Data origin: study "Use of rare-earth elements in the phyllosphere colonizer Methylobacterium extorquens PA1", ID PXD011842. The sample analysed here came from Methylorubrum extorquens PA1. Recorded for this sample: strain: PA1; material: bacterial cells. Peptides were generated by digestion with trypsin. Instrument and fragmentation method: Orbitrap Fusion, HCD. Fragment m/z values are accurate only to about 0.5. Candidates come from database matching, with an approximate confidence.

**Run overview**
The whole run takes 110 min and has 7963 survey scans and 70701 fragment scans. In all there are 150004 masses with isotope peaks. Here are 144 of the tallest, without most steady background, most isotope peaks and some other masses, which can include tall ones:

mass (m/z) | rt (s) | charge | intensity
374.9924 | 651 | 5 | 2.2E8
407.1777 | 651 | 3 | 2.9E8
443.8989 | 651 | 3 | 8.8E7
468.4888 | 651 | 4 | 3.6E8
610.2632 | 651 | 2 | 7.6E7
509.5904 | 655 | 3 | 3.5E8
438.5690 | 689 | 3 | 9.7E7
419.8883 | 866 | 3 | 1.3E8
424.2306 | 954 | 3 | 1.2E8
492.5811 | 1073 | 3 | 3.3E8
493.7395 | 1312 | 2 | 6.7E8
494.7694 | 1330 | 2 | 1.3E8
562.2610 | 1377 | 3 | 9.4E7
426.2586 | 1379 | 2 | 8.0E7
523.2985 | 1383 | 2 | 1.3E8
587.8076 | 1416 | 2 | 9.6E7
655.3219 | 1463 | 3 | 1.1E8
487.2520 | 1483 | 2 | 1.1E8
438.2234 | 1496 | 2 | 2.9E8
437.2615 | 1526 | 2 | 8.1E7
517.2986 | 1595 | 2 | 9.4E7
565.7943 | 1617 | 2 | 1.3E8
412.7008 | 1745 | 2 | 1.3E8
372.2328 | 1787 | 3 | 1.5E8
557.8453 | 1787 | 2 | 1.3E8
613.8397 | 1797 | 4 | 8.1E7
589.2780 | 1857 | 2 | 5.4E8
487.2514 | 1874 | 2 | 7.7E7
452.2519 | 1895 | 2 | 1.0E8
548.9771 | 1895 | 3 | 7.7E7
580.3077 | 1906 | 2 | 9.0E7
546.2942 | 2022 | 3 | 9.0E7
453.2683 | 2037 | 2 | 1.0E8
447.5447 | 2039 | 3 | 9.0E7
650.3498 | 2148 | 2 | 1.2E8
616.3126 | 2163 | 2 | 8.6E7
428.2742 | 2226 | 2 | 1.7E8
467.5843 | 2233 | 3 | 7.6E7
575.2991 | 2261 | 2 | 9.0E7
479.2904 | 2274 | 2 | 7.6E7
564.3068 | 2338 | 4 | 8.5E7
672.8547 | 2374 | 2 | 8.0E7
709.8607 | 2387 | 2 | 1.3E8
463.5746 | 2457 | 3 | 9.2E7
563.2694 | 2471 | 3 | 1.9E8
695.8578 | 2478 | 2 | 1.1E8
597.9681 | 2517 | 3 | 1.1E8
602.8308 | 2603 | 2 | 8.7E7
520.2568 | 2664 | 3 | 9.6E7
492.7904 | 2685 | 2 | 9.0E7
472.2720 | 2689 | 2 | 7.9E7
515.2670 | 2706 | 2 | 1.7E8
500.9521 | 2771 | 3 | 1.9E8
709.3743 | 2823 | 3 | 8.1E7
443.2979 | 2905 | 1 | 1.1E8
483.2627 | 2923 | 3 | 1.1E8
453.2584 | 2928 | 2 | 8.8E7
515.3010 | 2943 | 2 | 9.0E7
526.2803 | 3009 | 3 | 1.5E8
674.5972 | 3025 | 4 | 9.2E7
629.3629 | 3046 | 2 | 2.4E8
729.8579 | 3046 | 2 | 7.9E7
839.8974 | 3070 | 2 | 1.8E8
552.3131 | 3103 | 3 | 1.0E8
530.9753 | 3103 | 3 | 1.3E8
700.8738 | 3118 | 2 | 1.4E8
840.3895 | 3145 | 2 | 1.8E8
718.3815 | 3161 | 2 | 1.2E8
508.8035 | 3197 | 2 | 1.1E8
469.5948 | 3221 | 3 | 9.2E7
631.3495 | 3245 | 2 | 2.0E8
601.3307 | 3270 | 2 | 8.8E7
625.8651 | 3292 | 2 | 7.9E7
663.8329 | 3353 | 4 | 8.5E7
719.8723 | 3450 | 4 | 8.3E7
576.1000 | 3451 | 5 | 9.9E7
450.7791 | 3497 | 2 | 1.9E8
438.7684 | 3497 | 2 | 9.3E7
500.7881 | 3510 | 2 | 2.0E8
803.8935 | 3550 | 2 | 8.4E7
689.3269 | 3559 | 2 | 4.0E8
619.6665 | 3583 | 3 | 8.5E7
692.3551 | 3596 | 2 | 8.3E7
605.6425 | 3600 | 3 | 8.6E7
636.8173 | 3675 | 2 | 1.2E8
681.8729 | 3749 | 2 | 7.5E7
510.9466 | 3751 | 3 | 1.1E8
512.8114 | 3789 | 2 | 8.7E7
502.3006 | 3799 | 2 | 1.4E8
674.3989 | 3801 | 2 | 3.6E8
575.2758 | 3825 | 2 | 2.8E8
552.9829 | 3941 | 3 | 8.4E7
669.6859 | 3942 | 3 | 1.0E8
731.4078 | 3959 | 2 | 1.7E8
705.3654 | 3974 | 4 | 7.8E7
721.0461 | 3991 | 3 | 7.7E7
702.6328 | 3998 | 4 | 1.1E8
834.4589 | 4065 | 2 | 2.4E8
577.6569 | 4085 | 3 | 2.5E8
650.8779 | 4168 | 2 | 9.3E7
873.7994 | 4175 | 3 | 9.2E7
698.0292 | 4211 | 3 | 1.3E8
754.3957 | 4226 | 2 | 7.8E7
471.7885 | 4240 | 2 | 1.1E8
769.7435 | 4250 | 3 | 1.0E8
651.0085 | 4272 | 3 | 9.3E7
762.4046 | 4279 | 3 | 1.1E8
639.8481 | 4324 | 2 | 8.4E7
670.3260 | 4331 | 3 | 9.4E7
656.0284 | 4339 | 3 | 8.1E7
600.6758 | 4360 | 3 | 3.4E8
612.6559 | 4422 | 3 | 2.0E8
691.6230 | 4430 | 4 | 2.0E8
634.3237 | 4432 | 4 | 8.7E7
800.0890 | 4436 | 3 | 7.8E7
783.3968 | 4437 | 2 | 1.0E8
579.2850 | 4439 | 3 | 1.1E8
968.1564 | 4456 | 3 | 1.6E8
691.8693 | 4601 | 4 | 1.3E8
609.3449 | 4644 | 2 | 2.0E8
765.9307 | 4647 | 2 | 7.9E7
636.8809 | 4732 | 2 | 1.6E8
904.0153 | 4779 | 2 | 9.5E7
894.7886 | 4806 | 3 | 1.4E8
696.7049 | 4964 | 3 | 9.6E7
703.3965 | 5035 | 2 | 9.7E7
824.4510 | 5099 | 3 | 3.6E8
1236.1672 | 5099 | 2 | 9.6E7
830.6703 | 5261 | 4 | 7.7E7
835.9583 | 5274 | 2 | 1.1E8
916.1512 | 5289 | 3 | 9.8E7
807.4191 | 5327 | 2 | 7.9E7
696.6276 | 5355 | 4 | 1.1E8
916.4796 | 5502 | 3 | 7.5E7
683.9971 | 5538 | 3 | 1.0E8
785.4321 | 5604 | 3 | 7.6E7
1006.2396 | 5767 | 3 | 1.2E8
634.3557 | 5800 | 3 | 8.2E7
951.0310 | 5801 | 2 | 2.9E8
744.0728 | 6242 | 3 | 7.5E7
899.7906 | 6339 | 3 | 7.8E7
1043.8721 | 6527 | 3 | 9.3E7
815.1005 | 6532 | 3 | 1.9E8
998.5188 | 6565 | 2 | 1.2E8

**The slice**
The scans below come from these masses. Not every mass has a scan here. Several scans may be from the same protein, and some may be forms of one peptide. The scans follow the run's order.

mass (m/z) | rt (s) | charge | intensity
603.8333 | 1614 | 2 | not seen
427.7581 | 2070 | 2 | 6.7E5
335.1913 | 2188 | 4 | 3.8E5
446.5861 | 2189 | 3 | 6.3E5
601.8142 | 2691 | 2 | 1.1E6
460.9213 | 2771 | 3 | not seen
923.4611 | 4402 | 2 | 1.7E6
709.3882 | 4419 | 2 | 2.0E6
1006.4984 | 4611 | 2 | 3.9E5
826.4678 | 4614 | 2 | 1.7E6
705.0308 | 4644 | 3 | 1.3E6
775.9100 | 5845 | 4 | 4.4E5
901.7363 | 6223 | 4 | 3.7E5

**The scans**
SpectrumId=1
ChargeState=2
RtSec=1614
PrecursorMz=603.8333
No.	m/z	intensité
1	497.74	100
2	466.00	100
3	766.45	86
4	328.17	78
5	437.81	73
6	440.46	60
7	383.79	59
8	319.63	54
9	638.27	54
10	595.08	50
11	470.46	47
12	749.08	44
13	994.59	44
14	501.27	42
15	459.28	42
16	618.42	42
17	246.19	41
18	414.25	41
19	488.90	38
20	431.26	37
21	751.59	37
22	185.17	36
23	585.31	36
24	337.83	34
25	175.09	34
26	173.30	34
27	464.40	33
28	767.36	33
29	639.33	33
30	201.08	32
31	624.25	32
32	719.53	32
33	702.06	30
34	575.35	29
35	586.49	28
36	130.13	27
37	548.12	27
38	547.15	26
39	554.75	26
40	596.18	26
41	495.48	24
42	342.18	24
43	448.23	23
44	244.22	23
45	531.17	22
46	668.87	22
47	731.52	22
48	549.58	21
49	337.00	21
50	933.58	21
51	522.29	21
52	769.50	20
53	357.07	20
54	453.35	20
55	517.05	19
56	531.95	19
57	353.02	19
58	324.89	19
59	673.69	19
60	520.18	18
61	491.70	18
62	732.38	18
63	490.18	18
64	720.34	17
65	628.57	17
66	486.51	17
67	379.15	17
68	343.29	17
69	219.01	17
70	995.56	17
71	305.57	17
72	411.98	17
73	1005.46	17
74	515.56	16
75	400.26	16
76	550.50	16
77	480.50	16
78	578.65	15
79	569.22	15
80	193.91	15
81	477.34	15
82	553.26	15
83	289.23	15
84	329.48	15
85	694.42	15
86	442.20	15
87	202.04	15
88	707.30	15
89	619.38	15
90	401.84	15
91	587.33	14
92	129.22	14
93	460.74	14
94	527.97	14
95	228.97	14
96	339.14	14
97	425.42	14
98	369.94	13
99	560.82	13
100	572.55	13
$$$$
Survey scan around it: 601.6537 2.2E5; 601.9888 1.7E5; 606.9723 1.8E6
Likeliest peptide: LVDIGAHSAPAR, 0.99
From: Putative ABC transporter putative ATPase, duplicated ATPase domains (TK0001_1170, A0A2N9AKJ5, Methylorubrum extorquens)
Labelled peaks: 497.74 = y10++; 766.45 = y8; 328.17 = b3; 440.46 = y9++; 383.79 = y8++; 319.63 = y6++; 638.27 = y6; 595.08 = precursor-H2O++; 994.59 = y10; 501.27 = y5; 246.19 = y2; 414.25 = y4; 185.17 = a2; 175.09 = y1; 767.36 = y8 isotope; 995.56 = y10 isotope

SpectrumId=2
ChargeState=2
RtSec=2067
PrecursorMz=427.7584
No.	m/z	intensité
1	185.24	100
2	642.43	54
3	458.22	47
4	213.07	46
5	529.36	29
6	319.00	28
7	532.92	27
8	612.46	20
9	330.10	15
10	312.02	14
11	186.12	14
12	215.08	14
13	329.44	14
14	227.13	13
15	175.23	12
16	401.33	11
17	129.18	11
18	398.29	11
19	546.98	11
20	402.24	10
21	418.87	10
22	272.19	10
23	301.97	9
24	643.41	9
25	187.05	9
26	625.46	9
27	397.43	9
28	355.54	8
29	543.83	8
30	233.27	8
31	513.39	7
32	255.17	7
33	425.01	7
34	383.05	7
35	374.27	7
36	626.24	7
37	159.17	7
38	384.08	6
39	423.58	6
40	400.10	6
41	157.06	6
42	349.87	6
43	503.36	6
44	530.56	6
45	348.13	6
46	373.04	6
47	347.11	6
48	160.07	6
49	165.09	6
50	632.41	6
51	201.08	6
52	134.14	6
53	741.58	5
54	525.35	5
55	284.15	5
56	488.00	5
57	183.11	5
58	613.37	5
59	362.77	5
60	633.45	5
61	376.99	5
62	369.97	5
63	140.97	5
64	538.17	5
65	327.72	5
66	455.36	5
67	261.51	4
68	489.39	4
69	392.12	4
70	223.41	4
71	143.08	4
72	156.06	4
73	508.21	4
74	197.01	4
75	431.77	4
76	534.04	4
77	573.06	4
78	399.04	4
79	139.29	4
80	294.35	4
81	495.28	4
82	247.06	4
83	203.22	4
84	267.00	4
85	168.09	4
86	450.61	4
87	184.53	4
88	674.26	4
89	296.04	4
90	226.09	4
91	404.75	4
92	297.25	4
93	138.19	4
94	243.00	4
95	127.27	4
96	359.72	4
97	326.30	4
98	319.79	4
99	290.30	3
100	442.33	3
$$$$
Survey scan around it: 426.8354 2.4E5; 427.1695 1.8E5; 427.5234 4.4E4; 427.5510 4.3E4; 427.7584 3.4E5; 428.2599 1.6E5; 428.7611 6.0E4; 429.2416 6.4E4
Likeliest peptide: LVLAGPER, 0.99
From: Putative ABC transporter putative ATPase, duplicated ATPase domains (TK0001_1170, A0A2N9AKJ5, Methylorubrum extorquens)
Labelled peaks: 185.24 = a2; 642.43 = y6; 458.22 = y4; 213.07 = b2; 529.36 = y5; 175.23 = y1; 401.33 = y3; 418.87 = precursor-H2O++; 643.41 = y6 isotope; 397.43 = b4; 530.56 = y5 isotope; 741.58 = y7; 326.30 = b3

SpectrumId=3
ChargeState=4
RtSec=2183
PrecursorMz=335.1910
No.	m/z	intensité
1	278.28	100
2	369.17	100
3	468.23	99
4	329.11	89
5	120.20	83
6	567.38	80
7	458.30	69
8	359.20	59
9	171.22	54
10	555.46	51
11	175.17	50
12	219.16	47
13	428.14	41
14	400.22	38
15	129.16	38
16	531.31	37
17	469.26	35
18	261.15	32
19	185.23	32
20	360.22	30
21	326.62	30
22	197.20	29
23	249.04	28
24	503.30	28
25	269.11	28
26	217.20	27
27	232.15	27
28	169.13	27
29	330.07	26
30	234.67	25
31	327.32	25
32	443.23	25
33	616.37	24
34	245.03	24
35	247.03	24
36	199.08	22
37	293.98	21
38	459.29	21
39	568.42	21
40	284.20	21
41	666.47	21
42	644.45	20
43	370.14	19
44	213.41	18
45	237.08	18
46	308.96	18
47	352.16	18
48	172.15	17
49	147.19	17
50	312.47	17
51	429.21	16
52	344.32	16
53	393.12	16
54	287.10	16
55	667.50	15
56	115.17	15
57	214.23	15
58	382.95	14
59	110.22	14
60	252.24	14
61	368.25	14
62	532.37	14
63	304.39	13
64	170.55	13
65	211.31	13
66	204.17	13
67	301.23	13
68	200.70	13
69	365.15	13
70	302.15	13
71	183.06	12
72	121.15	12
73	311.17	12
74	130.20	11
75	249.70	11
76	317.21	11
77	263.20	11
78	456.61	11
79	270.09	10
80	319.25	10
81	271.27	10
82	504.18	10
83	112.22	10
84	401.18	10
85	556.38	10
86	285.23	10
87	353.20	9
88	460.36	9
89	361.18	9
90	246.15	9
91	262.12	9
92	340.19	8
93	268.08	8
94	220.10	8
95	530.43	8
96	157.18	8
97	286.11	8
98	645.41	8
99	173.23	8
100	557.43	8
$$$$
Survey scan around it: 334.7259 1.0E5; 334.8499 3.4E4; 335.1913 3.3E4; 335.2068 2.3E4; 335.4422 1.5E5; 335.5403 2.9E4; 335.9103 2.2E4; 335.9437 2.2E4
Likeliest peptide: DGRVPFVVVHGR, 0.99
From: Precorrin-8X methylmutase (Precorrin isomerase) (HBA synthase) (cobH, A0A2N9AV27, Methylorubrum extorquens)
Labelled peaks: 369.17 = y3; 468.23 = y4; 329.11 = b3; 120.20 = imm F; 567.38 = y5; 175.17 = y1; 428.14 = b4; 469.26 = y4 isotope; 185.23 = y3++; 232.15 = y2; 568.42 = y5 isotope; 666.47 = y6; 370.14 = y3 isotope; 352.16 = y3-NH3; 429.21 = b4 isotope; 157.18 = y1-H2O

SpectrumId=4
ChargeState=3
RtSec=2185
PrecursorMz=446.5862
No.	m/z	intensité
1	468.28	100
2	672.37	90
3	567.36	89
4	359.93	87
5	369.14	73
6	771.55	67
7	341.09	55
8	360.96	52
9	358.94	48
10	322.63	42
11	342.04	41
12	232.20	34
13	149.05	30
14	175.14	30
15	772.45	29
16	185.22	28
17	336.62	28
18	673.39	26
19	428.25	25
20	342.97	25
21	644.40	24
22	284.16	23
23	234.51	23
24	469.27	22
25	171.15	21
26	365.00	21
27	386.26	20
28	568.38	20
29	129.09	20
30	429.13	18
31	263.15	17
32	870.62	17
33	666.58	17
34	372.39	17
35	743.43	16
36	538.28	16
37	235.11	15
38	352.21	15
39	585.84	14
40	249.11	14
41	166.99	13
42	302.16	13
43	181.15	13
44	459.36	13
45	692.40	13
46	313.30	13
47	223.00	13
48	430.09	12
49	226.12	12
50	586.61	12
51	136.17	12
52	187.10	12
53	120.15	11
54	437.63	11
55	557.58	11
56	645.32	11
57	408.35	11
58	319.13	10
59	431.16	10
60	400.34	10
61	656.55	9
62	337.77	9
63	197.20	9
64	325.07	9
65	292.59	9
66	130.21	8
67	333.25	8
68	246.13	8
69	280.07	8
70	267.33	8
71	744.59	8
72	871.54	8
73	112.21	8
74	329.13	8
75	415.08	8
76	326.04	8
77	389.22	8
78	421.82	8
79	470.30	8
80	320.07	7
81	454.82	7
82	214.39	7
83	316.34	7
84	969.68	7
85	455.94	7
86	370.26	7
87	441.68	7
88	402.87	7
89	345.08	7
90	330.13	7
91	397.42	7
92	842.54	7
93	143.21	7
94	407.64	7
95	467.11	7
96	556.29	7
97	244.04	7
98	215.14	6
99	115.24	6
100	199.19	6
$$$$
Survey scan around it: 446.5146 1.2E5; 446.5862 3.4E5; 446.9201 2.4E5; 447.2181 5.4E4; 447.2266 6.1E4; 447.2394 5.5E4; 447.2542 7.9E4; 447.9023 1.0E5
Same neutral mass as scan 3, in a different charge state and at about the same time. The peaks in common include scan 3's b3, b4, y1, y2, y3, y3++, y4 and y5.
Likeliest peptide: DGRVPFVVVHGR, 0.99
From: Precorrin-8X methylmutase (Precorrin isomerase) (HBA synthase) (cobH, A0A2N9AV27, Methylorubrum extorquens)
Labelled peaks: 468.28 = y4; 672.37 = b6; 567.36 = y5; 369.14 = y3; 771.55 = b7; 232.20 = y2; 175.14 = y1; 772.45 = b7 isotope; 185.22 = y3++; 336.62 = b6++; 673.39 = b6 isotope; 428.25 = b4; 284.16 = y5++; 469.27 = y4 isotope; 386.26 = b7++; 568.38 = y5 isotope; 263.15 = b5++; 352.21 = y3-NH3; 120.15 = imm F; 329.13 = b3; 969.68 = b9; 370.26 = y3 isotope

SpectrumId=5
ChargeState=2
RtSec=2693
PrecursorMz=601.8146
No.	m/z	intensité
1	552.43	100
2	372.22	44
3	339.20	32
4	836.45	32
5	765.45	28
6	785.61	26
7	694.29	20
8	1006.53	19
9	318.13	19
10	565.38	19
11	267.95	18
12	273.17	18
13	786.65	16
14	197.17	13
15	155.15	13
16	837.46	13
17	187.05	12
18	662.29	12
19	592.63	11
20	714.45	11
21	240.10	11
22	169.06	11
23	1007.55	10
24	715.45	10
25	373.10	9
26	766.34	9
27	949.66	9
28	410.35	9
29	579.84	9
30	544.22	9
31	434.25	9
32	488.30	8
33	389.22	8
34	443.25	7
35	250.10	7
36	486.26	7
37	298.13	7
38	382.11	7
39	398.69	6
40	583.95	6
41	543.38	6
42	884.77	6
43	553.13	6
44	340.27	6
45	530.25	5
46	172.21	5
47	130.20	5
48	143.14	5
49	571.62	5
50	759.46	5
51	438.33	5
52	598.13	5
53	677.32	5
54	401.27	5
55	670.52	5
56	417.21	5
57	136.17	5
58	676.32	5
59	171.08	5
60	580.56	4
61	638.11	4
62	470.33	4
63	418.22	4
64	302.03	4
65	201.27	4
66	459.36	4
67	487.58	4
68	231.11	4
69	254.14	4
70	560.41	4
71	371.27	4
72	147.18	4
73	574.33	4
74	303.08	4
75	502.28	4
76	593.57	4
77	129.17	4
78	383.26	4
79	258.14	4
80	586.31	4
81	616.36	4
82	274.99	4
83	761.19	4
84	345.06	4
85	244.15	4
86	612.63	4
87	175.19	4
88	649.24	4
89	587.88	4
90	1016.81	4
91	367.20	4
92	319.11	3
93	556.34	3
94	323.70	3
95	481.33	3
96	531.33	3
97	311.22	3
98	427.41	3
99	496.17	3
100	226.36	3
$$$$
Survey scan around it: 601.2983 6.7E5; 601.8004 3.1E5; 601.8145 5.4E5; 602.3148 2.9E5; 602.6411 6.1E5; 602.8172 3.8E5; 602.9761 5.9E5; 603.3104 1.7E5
Likeliest peptide: VPGLAAEMGTTR, 0.99
From: Precorrin-8X methylmutase (Precorrin isomerase) (HBA synthase) (cobH, A0A2N9AV27, Methylorubrum extorquens)
Labelled peaks: 552.43 = y11++; 836.45 = y8; 765.45 = y7; 694.29 = y6; 1006.53 = y10; 565.38 = y5; 197.17 = b2; 837.46 = y8 isotope; 169.06 = a2; 1007.55 = y10 isotope; 766.34 = y7 isotope; 949.66 = y9; 410.35 = a5; 434.25 = y4; 438.33 = b5; 677.32 = y6-NH3; 417.21 = y4-NH3; 676.32 = y6-H2O; 254.14 = b3; 175.19 = y1; 367.20 = b4

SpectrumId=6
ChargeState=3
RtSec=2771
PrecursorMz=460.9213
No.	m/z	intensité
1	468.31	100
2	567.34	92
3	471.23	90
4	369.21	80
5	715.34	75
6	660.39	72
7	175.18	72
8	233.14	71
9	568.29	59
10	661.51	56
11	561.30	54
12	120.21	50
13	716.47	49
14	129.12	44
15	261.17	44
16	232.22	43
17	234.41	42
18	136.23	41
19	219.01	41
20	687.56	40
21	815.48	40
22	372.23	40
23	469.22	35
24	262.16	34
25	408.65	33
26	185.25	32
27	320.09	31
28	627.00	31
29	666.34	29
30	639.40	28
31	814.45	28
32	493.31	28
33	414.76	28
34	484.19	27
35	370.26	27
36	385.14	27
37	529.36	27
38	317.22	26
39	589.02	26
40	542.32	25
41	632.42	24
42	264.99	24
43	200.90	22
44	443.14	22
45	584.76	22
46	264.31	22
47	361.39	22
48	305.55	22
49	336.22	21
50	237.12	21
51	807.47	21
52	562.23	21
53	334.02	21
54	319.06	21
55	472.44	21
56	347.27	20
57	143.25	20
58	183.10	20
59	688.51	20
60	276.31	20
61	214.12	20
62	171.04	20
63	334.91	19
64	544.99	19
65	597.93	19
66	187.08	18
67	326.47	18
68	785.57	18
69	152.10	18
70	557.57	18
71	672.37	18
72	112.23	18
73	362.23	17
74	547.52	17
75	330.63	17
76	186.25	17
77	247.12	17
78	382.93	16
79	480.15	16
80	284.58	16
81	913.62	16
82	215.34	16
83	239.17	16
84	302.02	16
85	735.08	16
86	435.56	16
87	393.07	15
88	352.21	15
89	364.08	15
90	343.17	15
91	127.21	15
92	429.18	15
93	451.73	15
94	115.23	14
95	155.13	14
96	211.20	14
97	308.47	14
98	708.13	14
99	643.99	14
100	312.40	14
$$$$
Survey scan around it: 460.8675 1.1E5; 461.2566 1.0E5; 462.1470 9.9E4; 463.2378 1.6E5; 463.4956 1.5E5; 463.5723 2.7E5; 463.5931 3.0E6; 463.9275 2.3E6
Likeliest peptide: [Carbamyl]-DGRVPFVVVHGR, 0.45
From: Precorrin-8X methylmutase (Precorrin isomerase) (HBA synthase) (cobH, A0A2N9AV27, Methylorubrum extorquens), if the peptide is right
Labelled peaks: 468.31 = y4; 567.34 = y5; 471.23 = b4; 369.21 = y3; 715.34 = b6; 175.18 = y1; 120.21 = imm F; 232.22 = y2; 372.23 = b3; 469.22 = y4 isotope; 408.65 = y11+++; 185.25 = y3++; 666.34 = y6; 814.45 = b7; 370.26 = y3 isotope; 214.12 = y2-H2O; 352.21 = y3-NH3

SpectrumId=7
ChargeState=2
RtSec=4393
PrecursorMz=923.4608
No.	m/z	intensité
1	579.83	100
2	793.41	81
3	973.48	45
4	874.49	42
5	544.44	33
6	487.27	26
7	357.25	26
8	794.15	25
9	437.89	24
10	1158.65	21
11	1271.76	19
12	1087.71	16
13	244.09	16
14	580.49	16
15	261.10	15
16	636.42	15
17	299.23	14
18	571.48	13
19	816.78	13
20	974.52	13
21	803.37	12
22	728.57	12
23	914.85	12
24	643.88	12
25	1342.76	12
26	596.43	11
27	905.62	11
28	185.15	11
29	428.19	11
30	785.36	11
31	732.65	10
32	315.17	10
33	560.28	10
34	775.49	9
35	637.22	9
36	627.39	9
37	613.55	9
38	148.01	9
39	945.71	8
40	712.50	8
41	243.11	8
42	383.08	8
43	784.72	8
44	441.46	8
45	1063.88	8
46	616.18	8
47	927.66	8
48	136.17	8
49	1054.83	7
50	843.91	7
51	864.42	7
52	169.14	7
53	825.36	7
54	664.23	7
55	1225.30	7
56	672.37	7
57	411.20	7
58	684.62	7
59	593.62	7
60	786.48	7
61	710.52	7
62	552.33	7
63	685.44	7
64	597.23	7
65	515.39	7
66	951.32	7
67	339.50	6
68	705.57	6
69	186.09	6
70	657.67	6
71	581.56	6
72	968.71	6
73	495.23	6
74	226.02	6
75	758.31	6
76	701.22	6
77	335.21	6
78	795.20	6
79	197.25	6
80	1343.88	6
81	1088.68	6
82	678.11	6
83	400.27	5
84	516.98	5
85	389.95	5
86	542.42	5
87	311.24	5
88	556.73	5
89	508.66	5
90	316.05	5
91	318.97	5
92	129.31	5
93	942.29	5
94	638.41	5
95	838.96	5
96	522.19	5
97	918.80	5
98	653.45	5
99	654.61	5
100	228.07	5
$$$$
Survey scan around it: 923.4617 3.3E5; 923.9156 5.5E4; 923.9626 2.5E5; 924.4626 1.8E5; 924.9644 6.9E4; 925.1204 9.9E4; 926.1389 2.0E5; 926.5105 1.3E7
Likeliest peptide: RGGSAMTAAAVNALANEIE, 0.99
From: Precorrin-8X methylmutase (Precorrin isomerase) (HBA synthase) (cobH, A0A2N9AV27, Methylorubrum extorquens)
Labelled peaks: 579.83 = b13++; 793.41 = b17++; 973.48 = b11; 874.49 = b10; 544.44 = b12++; 487.27 = y4-NH3 or b11++; 437.89 = b10++; 1158.65 = b13; 1271.76 = b14; 1087.71 = b12; 261.10 = y2; 636.42 = b14++; 974.52 = b11 isotope; 803.37 = b9; 914.85 = precursor-H2O++; 1342.76 = b15; 785.36 = b9-H2O; 732.65 = b8; 560.28 = b6; 775.49 = a9; 148.01 = y1; 243.11 = a3 or y2-H2O; 411.20 = b5-H2O; 197.25 = b2-NH3; 1343.88 = b15 isotope; 1088.68 = b12 isotope; 542.42 = b6-H2O; 129.31 = a1

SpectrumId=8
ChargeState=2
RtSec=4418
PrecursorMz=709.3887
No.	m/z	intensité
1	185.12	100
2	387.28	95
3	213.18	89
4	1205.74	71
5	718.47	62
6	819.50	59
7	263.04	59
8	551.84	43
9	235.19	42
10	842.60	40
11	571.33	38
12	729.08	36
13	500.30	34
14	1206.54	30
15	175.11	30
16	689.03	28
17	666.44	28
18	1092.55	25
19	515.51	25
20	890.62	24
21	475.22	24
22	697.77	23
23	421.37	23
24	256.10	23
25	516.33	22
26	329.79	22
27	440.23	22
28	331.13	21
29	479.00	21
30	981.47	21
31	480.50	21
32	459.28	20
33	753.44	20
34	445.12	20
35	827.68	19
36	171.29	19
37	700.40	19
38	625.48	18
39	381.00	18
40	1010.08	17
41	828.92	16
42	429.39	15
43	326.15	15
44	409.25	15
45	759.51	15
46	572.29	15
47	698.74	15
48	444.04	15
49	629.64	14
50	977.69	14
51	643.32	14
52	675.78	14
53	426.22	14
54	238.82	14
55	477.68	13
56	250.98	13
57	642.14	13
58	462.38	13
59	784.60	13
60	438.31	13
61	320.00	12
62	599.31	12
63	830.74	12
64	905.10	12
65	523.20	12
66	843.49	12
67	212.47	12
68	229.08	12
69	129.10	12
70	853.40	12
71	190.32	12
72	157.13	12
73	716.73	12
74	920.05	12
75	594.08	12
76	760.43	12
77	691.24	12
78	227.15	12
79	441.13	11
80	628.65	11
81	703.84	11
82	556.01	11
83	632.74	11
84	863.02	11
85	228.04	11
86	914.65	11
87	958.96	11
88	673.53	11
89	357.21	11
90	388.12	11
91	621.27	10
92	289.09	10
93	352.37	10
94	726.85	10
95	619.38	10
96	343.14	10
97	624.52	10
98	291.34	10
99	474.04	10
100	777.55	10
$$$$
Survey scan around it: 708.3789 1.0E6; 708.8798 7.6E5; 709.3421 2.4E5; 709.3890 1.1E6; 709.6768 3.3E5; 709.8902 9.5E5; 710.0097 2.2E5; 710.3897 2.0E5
Likeliest peptide: VILDSATFAIPDR, 0.99
From: Putative ABC transporter putative ATPase, duplicated ATPase domains (TK0001_1170, A0A2N9AKJ5, Methylorubrum extorquens)
Labelled peaks: 185.12 = a2; 387.28 = y3; 213.18 = b2; 1205.74 = y11; 718.47 = y6; 819.50 = y7; 571.33 = y5; 500.30 = y4; 1206.54 = y11 isotope; 175.11 = y1; 1092.55 = y10; 326.15 = b3; 572.29 = y5 isotope; 599.31 = b6; 157.13 = y1-H2O; 388.12 = y3 isotope

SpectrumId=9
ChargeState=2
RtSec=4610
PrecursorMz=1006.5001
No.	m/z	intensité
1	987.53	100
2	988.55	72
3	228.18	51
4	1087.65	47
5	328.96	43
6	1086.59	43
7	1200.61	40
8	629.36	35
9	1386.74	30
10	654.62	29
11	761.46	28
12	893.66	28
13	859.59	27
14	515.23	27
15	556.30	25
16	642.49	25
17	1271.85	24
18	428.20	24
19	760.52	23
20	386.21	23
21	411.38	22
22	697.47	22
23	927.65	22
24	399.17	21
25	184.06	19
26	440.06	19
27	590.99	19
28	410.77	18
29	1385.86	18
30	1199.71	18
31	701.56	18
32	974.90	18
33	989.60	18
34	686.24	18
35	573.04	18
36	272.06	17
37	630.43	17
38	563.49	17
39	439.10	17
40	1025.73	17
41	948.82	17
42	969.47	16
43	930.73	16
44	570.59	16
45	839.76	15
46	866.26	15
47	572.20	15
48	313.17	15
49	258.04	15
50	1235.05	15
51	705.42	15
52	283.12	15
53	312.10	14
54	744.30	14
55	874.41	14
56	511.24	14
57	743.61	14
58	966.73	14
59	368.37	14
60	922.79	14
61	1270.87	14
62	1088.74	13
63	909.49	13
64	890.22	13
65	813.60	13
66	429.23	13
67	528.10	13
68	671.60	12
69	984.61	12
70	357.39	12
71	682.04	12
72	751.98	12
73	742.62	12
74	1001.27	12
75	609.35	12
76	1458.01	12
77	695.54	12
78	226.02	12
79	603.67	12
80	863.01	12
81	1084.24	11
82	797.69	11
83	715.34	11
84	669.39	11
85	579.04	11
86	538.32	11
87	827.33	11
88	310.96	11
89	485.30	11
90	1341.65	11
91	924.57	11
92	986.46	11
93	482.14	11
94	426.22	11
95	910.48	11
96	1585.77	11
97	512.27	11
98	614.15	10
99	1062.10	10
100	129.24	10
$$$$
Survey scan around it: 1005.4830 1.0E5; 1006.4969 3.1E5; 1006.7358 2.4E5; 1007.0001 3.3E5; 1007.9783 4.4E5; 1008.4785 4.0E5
Likeliest peptide: VQEAGAADAIVGAVMGGENPR, 0.99
From: Catalase (BK022_07855, A0A1S1P294, Methylorubrum extorquens)
Labelled peaks: 987.53 = y10; 988.55 = y10 isotope; 228.18 = b2; 1086.59 = y11; 629.36 = y6; 859.59 = y8; 515.23 = y4; 556.30 = b6; 428.20 = b4; 760.52 = y7; 386.21 = y3; 1385.86 = y14; 1199.71 = y12; 630.43 = y6 isotope; 969.47 = y10-H2O; 572.20 = y5; 909.49 = b10-NH3; 609.35 = b7-H2O; 538.32 = b6-H2O; 485.30 = b5

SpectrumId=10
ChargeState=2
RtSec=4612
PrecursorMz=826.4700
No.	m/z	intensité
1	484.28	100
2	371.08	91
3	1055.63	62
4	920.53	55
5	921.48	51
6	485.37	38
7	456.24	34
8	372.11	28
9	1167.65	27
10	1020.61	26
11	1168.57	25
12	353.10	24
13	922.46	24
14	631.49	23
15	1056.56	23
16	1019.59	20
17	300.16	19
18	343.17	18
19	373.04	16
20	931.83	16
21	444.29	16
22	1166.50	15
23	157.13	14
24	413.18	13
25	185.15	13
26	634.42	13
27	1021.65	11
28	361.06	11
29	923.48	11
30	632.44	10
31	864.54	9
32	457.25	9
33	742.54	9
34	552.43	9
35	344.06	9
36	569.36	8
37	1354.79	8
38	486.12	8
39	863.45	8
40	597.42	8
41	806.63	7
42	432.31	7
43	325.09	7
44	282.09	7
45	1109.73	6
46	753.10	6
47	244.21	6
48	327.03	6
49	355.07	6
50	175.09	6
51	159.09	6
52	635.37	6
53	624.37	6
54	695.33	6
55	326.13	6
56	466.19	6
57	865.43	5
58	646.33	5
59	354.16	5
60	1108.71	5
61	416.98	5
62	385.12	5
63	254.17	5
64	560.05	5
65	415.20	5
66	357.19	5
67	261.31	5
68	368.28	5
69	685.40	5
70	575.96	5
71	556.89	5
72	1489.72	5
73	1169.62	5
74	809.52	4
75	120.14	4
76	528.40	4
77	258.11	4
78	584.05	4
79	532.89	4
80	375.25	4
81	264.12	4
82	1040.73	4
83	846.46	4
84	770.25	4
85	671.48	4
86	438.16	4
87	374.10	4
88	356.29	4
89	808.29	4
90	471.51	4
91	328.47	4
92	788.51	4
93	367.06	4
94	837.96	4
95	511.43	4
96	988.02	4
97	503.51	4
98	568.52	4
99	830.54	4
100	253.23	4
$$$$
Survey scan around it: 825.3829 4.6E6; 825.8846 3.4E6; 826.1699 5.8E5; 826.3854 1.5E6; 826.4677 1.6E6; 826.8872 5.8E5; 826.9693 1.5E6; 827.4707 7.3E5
Likeliest peptide: AILGELPTDAGAVSLPK, 0.99
From: Putative ABC transporter putative ATPase, duplicated ATPase domains (TK0001_1170, A0A2N9AKJ5, Methylorubrum extorquens)
Labelled peaks: 484.28 = b5; 1055.63 = y11; 485.37 = b5 isotope; 456.24 = a5; 1020.61 = b11-H2O; 1056.56 = y11 isotope; 444.29 = y4; 157.13 = a2; 185.15 = b2; 1021.65 = b11-H2O isotope; 742.54 = y8; 569.36 = a6; 1354.79 = y14; 1109.73 = b12; 244.21 = y2; 466.19 = b5-H2O; 357.19 = y3; 528.40 = y11++; 671.48 = y7

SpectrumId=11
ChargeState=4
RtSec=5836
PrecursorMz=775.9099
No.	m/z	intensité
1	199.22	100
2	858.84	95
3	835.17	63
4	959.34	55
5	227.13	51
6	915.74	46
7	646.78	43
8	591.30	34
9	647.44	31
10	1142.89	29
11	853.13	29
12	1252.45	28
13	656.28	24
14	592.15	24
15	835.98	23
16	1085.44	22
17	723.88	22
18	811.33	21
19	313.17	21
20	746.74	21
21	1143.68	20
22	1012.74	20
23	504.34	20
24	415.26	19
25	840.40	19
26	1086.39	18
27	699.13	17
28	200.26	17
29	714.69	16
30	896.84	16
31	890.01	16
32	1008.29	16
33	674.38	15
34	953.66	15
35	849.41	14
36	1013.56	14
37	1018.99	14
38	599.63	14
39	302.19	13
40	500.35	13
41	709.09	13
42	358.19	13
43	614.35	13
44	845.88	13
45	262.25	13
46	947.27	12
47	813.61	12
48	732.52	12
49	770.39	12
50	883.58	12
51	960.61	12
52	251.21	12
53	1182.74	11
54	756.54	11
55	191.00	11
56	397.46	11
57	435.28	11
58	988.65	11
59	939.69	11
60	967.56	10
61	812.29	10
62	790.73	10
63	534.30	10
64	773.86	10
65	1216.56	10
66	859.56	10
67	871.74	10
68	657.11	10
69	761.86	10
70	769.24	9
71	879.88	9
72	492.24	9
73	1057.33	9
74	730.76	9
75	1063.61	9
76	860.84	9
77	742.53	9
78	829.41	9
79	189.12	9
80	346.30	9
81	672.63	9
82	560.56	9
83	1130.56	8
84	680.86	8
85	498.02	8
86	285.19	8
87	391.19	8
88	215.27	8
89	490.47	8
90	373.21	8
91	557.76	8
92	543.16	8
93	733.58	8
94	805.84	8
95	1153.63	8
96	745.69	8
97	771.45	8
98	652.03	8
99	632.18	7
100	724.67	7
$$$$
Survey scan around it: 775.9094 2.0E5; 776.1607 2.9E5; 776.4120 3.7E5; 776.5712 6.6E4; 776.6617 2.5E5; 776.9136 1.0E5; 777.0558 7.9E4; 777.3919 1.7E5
Likeliest peptide: LLMGLAAFDGPHLLILDEPTNHLDIESR, 0.99
From: Putative ABC transporter putative ATPase, duplicated ATPase domains (TK0001_1170, A0A2N9AKJ5, Methylorubrum extorquens)
Labelled peaks: 199.22 = a2; 858.84 = y23+++; 835.17 = y22+++; 227.13 = b2; 591.30 = y10++; 1142.89 = y20++; 504.34 = y4; 415.26 = b4; 1008.29 = y17++; 358.19 = b3; 262.25 = y2; 732.52 = y6; 960.61 = b18++; 939.69 = y16++; 391.19 = y3; 373.21 = y3-H2O

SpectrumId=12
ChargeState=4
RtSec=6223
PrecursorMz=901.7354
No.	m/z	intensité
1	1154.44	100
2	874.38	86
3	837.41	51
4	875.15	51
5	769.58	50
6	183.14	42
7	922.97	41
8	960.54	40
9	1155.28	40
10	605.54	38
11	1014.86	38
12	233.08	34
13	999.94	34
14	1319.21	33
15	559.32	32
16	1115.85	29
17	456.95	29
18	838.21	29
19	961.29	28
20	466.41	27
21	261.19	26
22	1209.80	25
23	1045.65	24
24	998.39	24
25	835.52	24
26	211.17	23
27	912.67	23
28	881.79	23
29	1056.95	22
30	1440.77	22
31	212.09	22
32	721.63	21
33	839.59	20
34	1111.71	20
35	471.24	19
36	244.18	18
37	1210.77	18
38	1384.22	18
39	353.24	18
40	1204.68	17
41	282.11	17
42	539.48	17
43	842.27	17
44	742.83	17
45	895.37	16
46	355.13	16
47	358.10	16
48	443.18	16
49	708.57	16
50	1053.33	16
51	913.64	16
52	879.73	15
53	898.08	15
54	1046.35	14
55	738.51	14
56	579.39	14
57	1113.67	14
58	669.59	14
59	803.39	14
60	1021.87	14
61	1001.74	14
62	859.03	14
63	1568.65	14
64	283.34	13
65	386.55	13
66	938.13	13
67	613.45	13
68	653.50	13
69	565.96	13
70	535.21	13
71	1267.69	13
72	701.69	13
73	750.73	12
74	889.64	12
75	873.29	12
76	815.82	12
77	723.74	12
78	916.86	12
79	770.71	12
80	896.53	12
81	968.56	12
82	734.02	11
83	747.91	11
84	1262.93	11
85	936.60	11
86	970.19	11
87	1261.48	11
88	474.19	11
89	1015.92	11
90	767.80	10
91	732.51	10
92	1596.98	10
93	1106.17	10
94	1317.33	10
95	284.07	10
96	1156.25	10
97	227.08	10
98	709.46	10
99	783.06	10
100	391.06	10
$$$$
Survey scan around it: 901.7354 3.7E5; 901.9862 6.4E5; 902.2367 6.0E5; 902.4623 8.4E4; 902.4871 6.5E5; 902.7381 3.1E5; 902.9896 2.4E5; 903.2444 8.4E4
Likeliest peptide: MEPIAALLEDDVPVIHLPSPEKPLSPPIVAMER, 0.99
From: Putative ABC transporter putative ATPase, duplicated ATPase domains (TK0001_1170, A0A2N9AKJ5, Methylorubrum extorquens)
Labelled peaks: 1154.44 = y21++; 874.38 = y16++; 922.97 = y25+++; 960.54 = y26+++; 605.54 = y5; 233.08 = a2; 999.94 = y18++; 1319.21 = y24++; 456.95 = y8++; 261.19 = b2; 1209.80 = y11; 1045.65 = y29+++; 912.67 = y8; 839.59 = b8; 471.24 = b4; 1210.77 = y11 isotope; 358.10 = b3; 708.57 = b7-H2O; 913.64 = y8 isotope; 669.59 = y12++; 613.45 = b6; 1261.48 = y23++

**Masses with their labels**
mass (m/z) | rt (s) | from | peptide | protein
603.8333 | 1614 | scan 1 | LVDIGAHSAPAR | Putative ABC transporter putative ATPase, duplicated ATPase domains (A0A2N9AKJ5)
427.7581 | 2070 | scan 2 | LVLAGPER | Putative ABC transporter putative ATPase, duplicated ATPase domains (A0A2N9AKJ5)
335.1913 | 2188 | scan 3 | DGRVPFVVVHGR | cobH
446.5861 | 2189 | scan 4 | DGRVPFVVVHGR | cobH
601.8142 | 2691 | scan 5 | VPGLAAEMGTTR | cobH
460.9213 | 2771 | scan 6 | [Carbamyl]-DGRVPFVVVHGR (only a guess) | cobH, if the peptide is right
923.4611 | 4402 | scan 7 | RGGSAMTAAAVNALANEIE | cobH
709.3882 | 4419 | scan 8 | VILDSATFAIPDR | Putative ABC transporter putative ATPase, duplicated ATPase domains (A0A2N9AKJ5)
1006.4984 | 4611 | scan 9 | VQEAGAADAIVGAVMGGENPR | Catalase (A0A1S1P294)
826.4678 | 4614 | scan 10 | AILGELPTDAGAVSLPK | Putative ABC transporter putative ATPase, duplicated ATPase domains (A0A2N9AKJ5)
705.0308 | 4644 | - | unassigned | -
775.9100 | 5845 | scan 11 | LLMGLAAFDGPHLLILDEPTNHLDIESR | Putative ABC transporter putative ATPase, duplicated ATPase domains (A0A2N9AKJ5)
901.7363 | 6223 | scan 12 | MEPIAALLEDDVPVIHLPSPEKPLSPPIVAMER | Putative ABC transporter putative ATPase, duplicated ATPase domains (A0A2N9AKJ5)

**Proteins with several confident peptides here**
- Scans 1, 2, 8, 10, 11 and 12: 6 peptides of Putative ABC transporter putative ATPase, duplicated ATPase domains (TK0001_1170, A0A2N9AKJ5, Methylorubrum extorquens). These scans cover residues 15-27, 46-62, 113-124, 282-314, 436-463 and 515-522 of its 621 residues.
- Scans 3, 4, 5 and 7: 3 peptides of Precorrin-8X methylmutase (Precorrin isomerase) (HBA synthase) (cobH, A0A2N9AV27, Methylorubrum extorquens). These scans cover residues 106-117 and 180-210 of its 210 residues. Scan 6 may belong here too.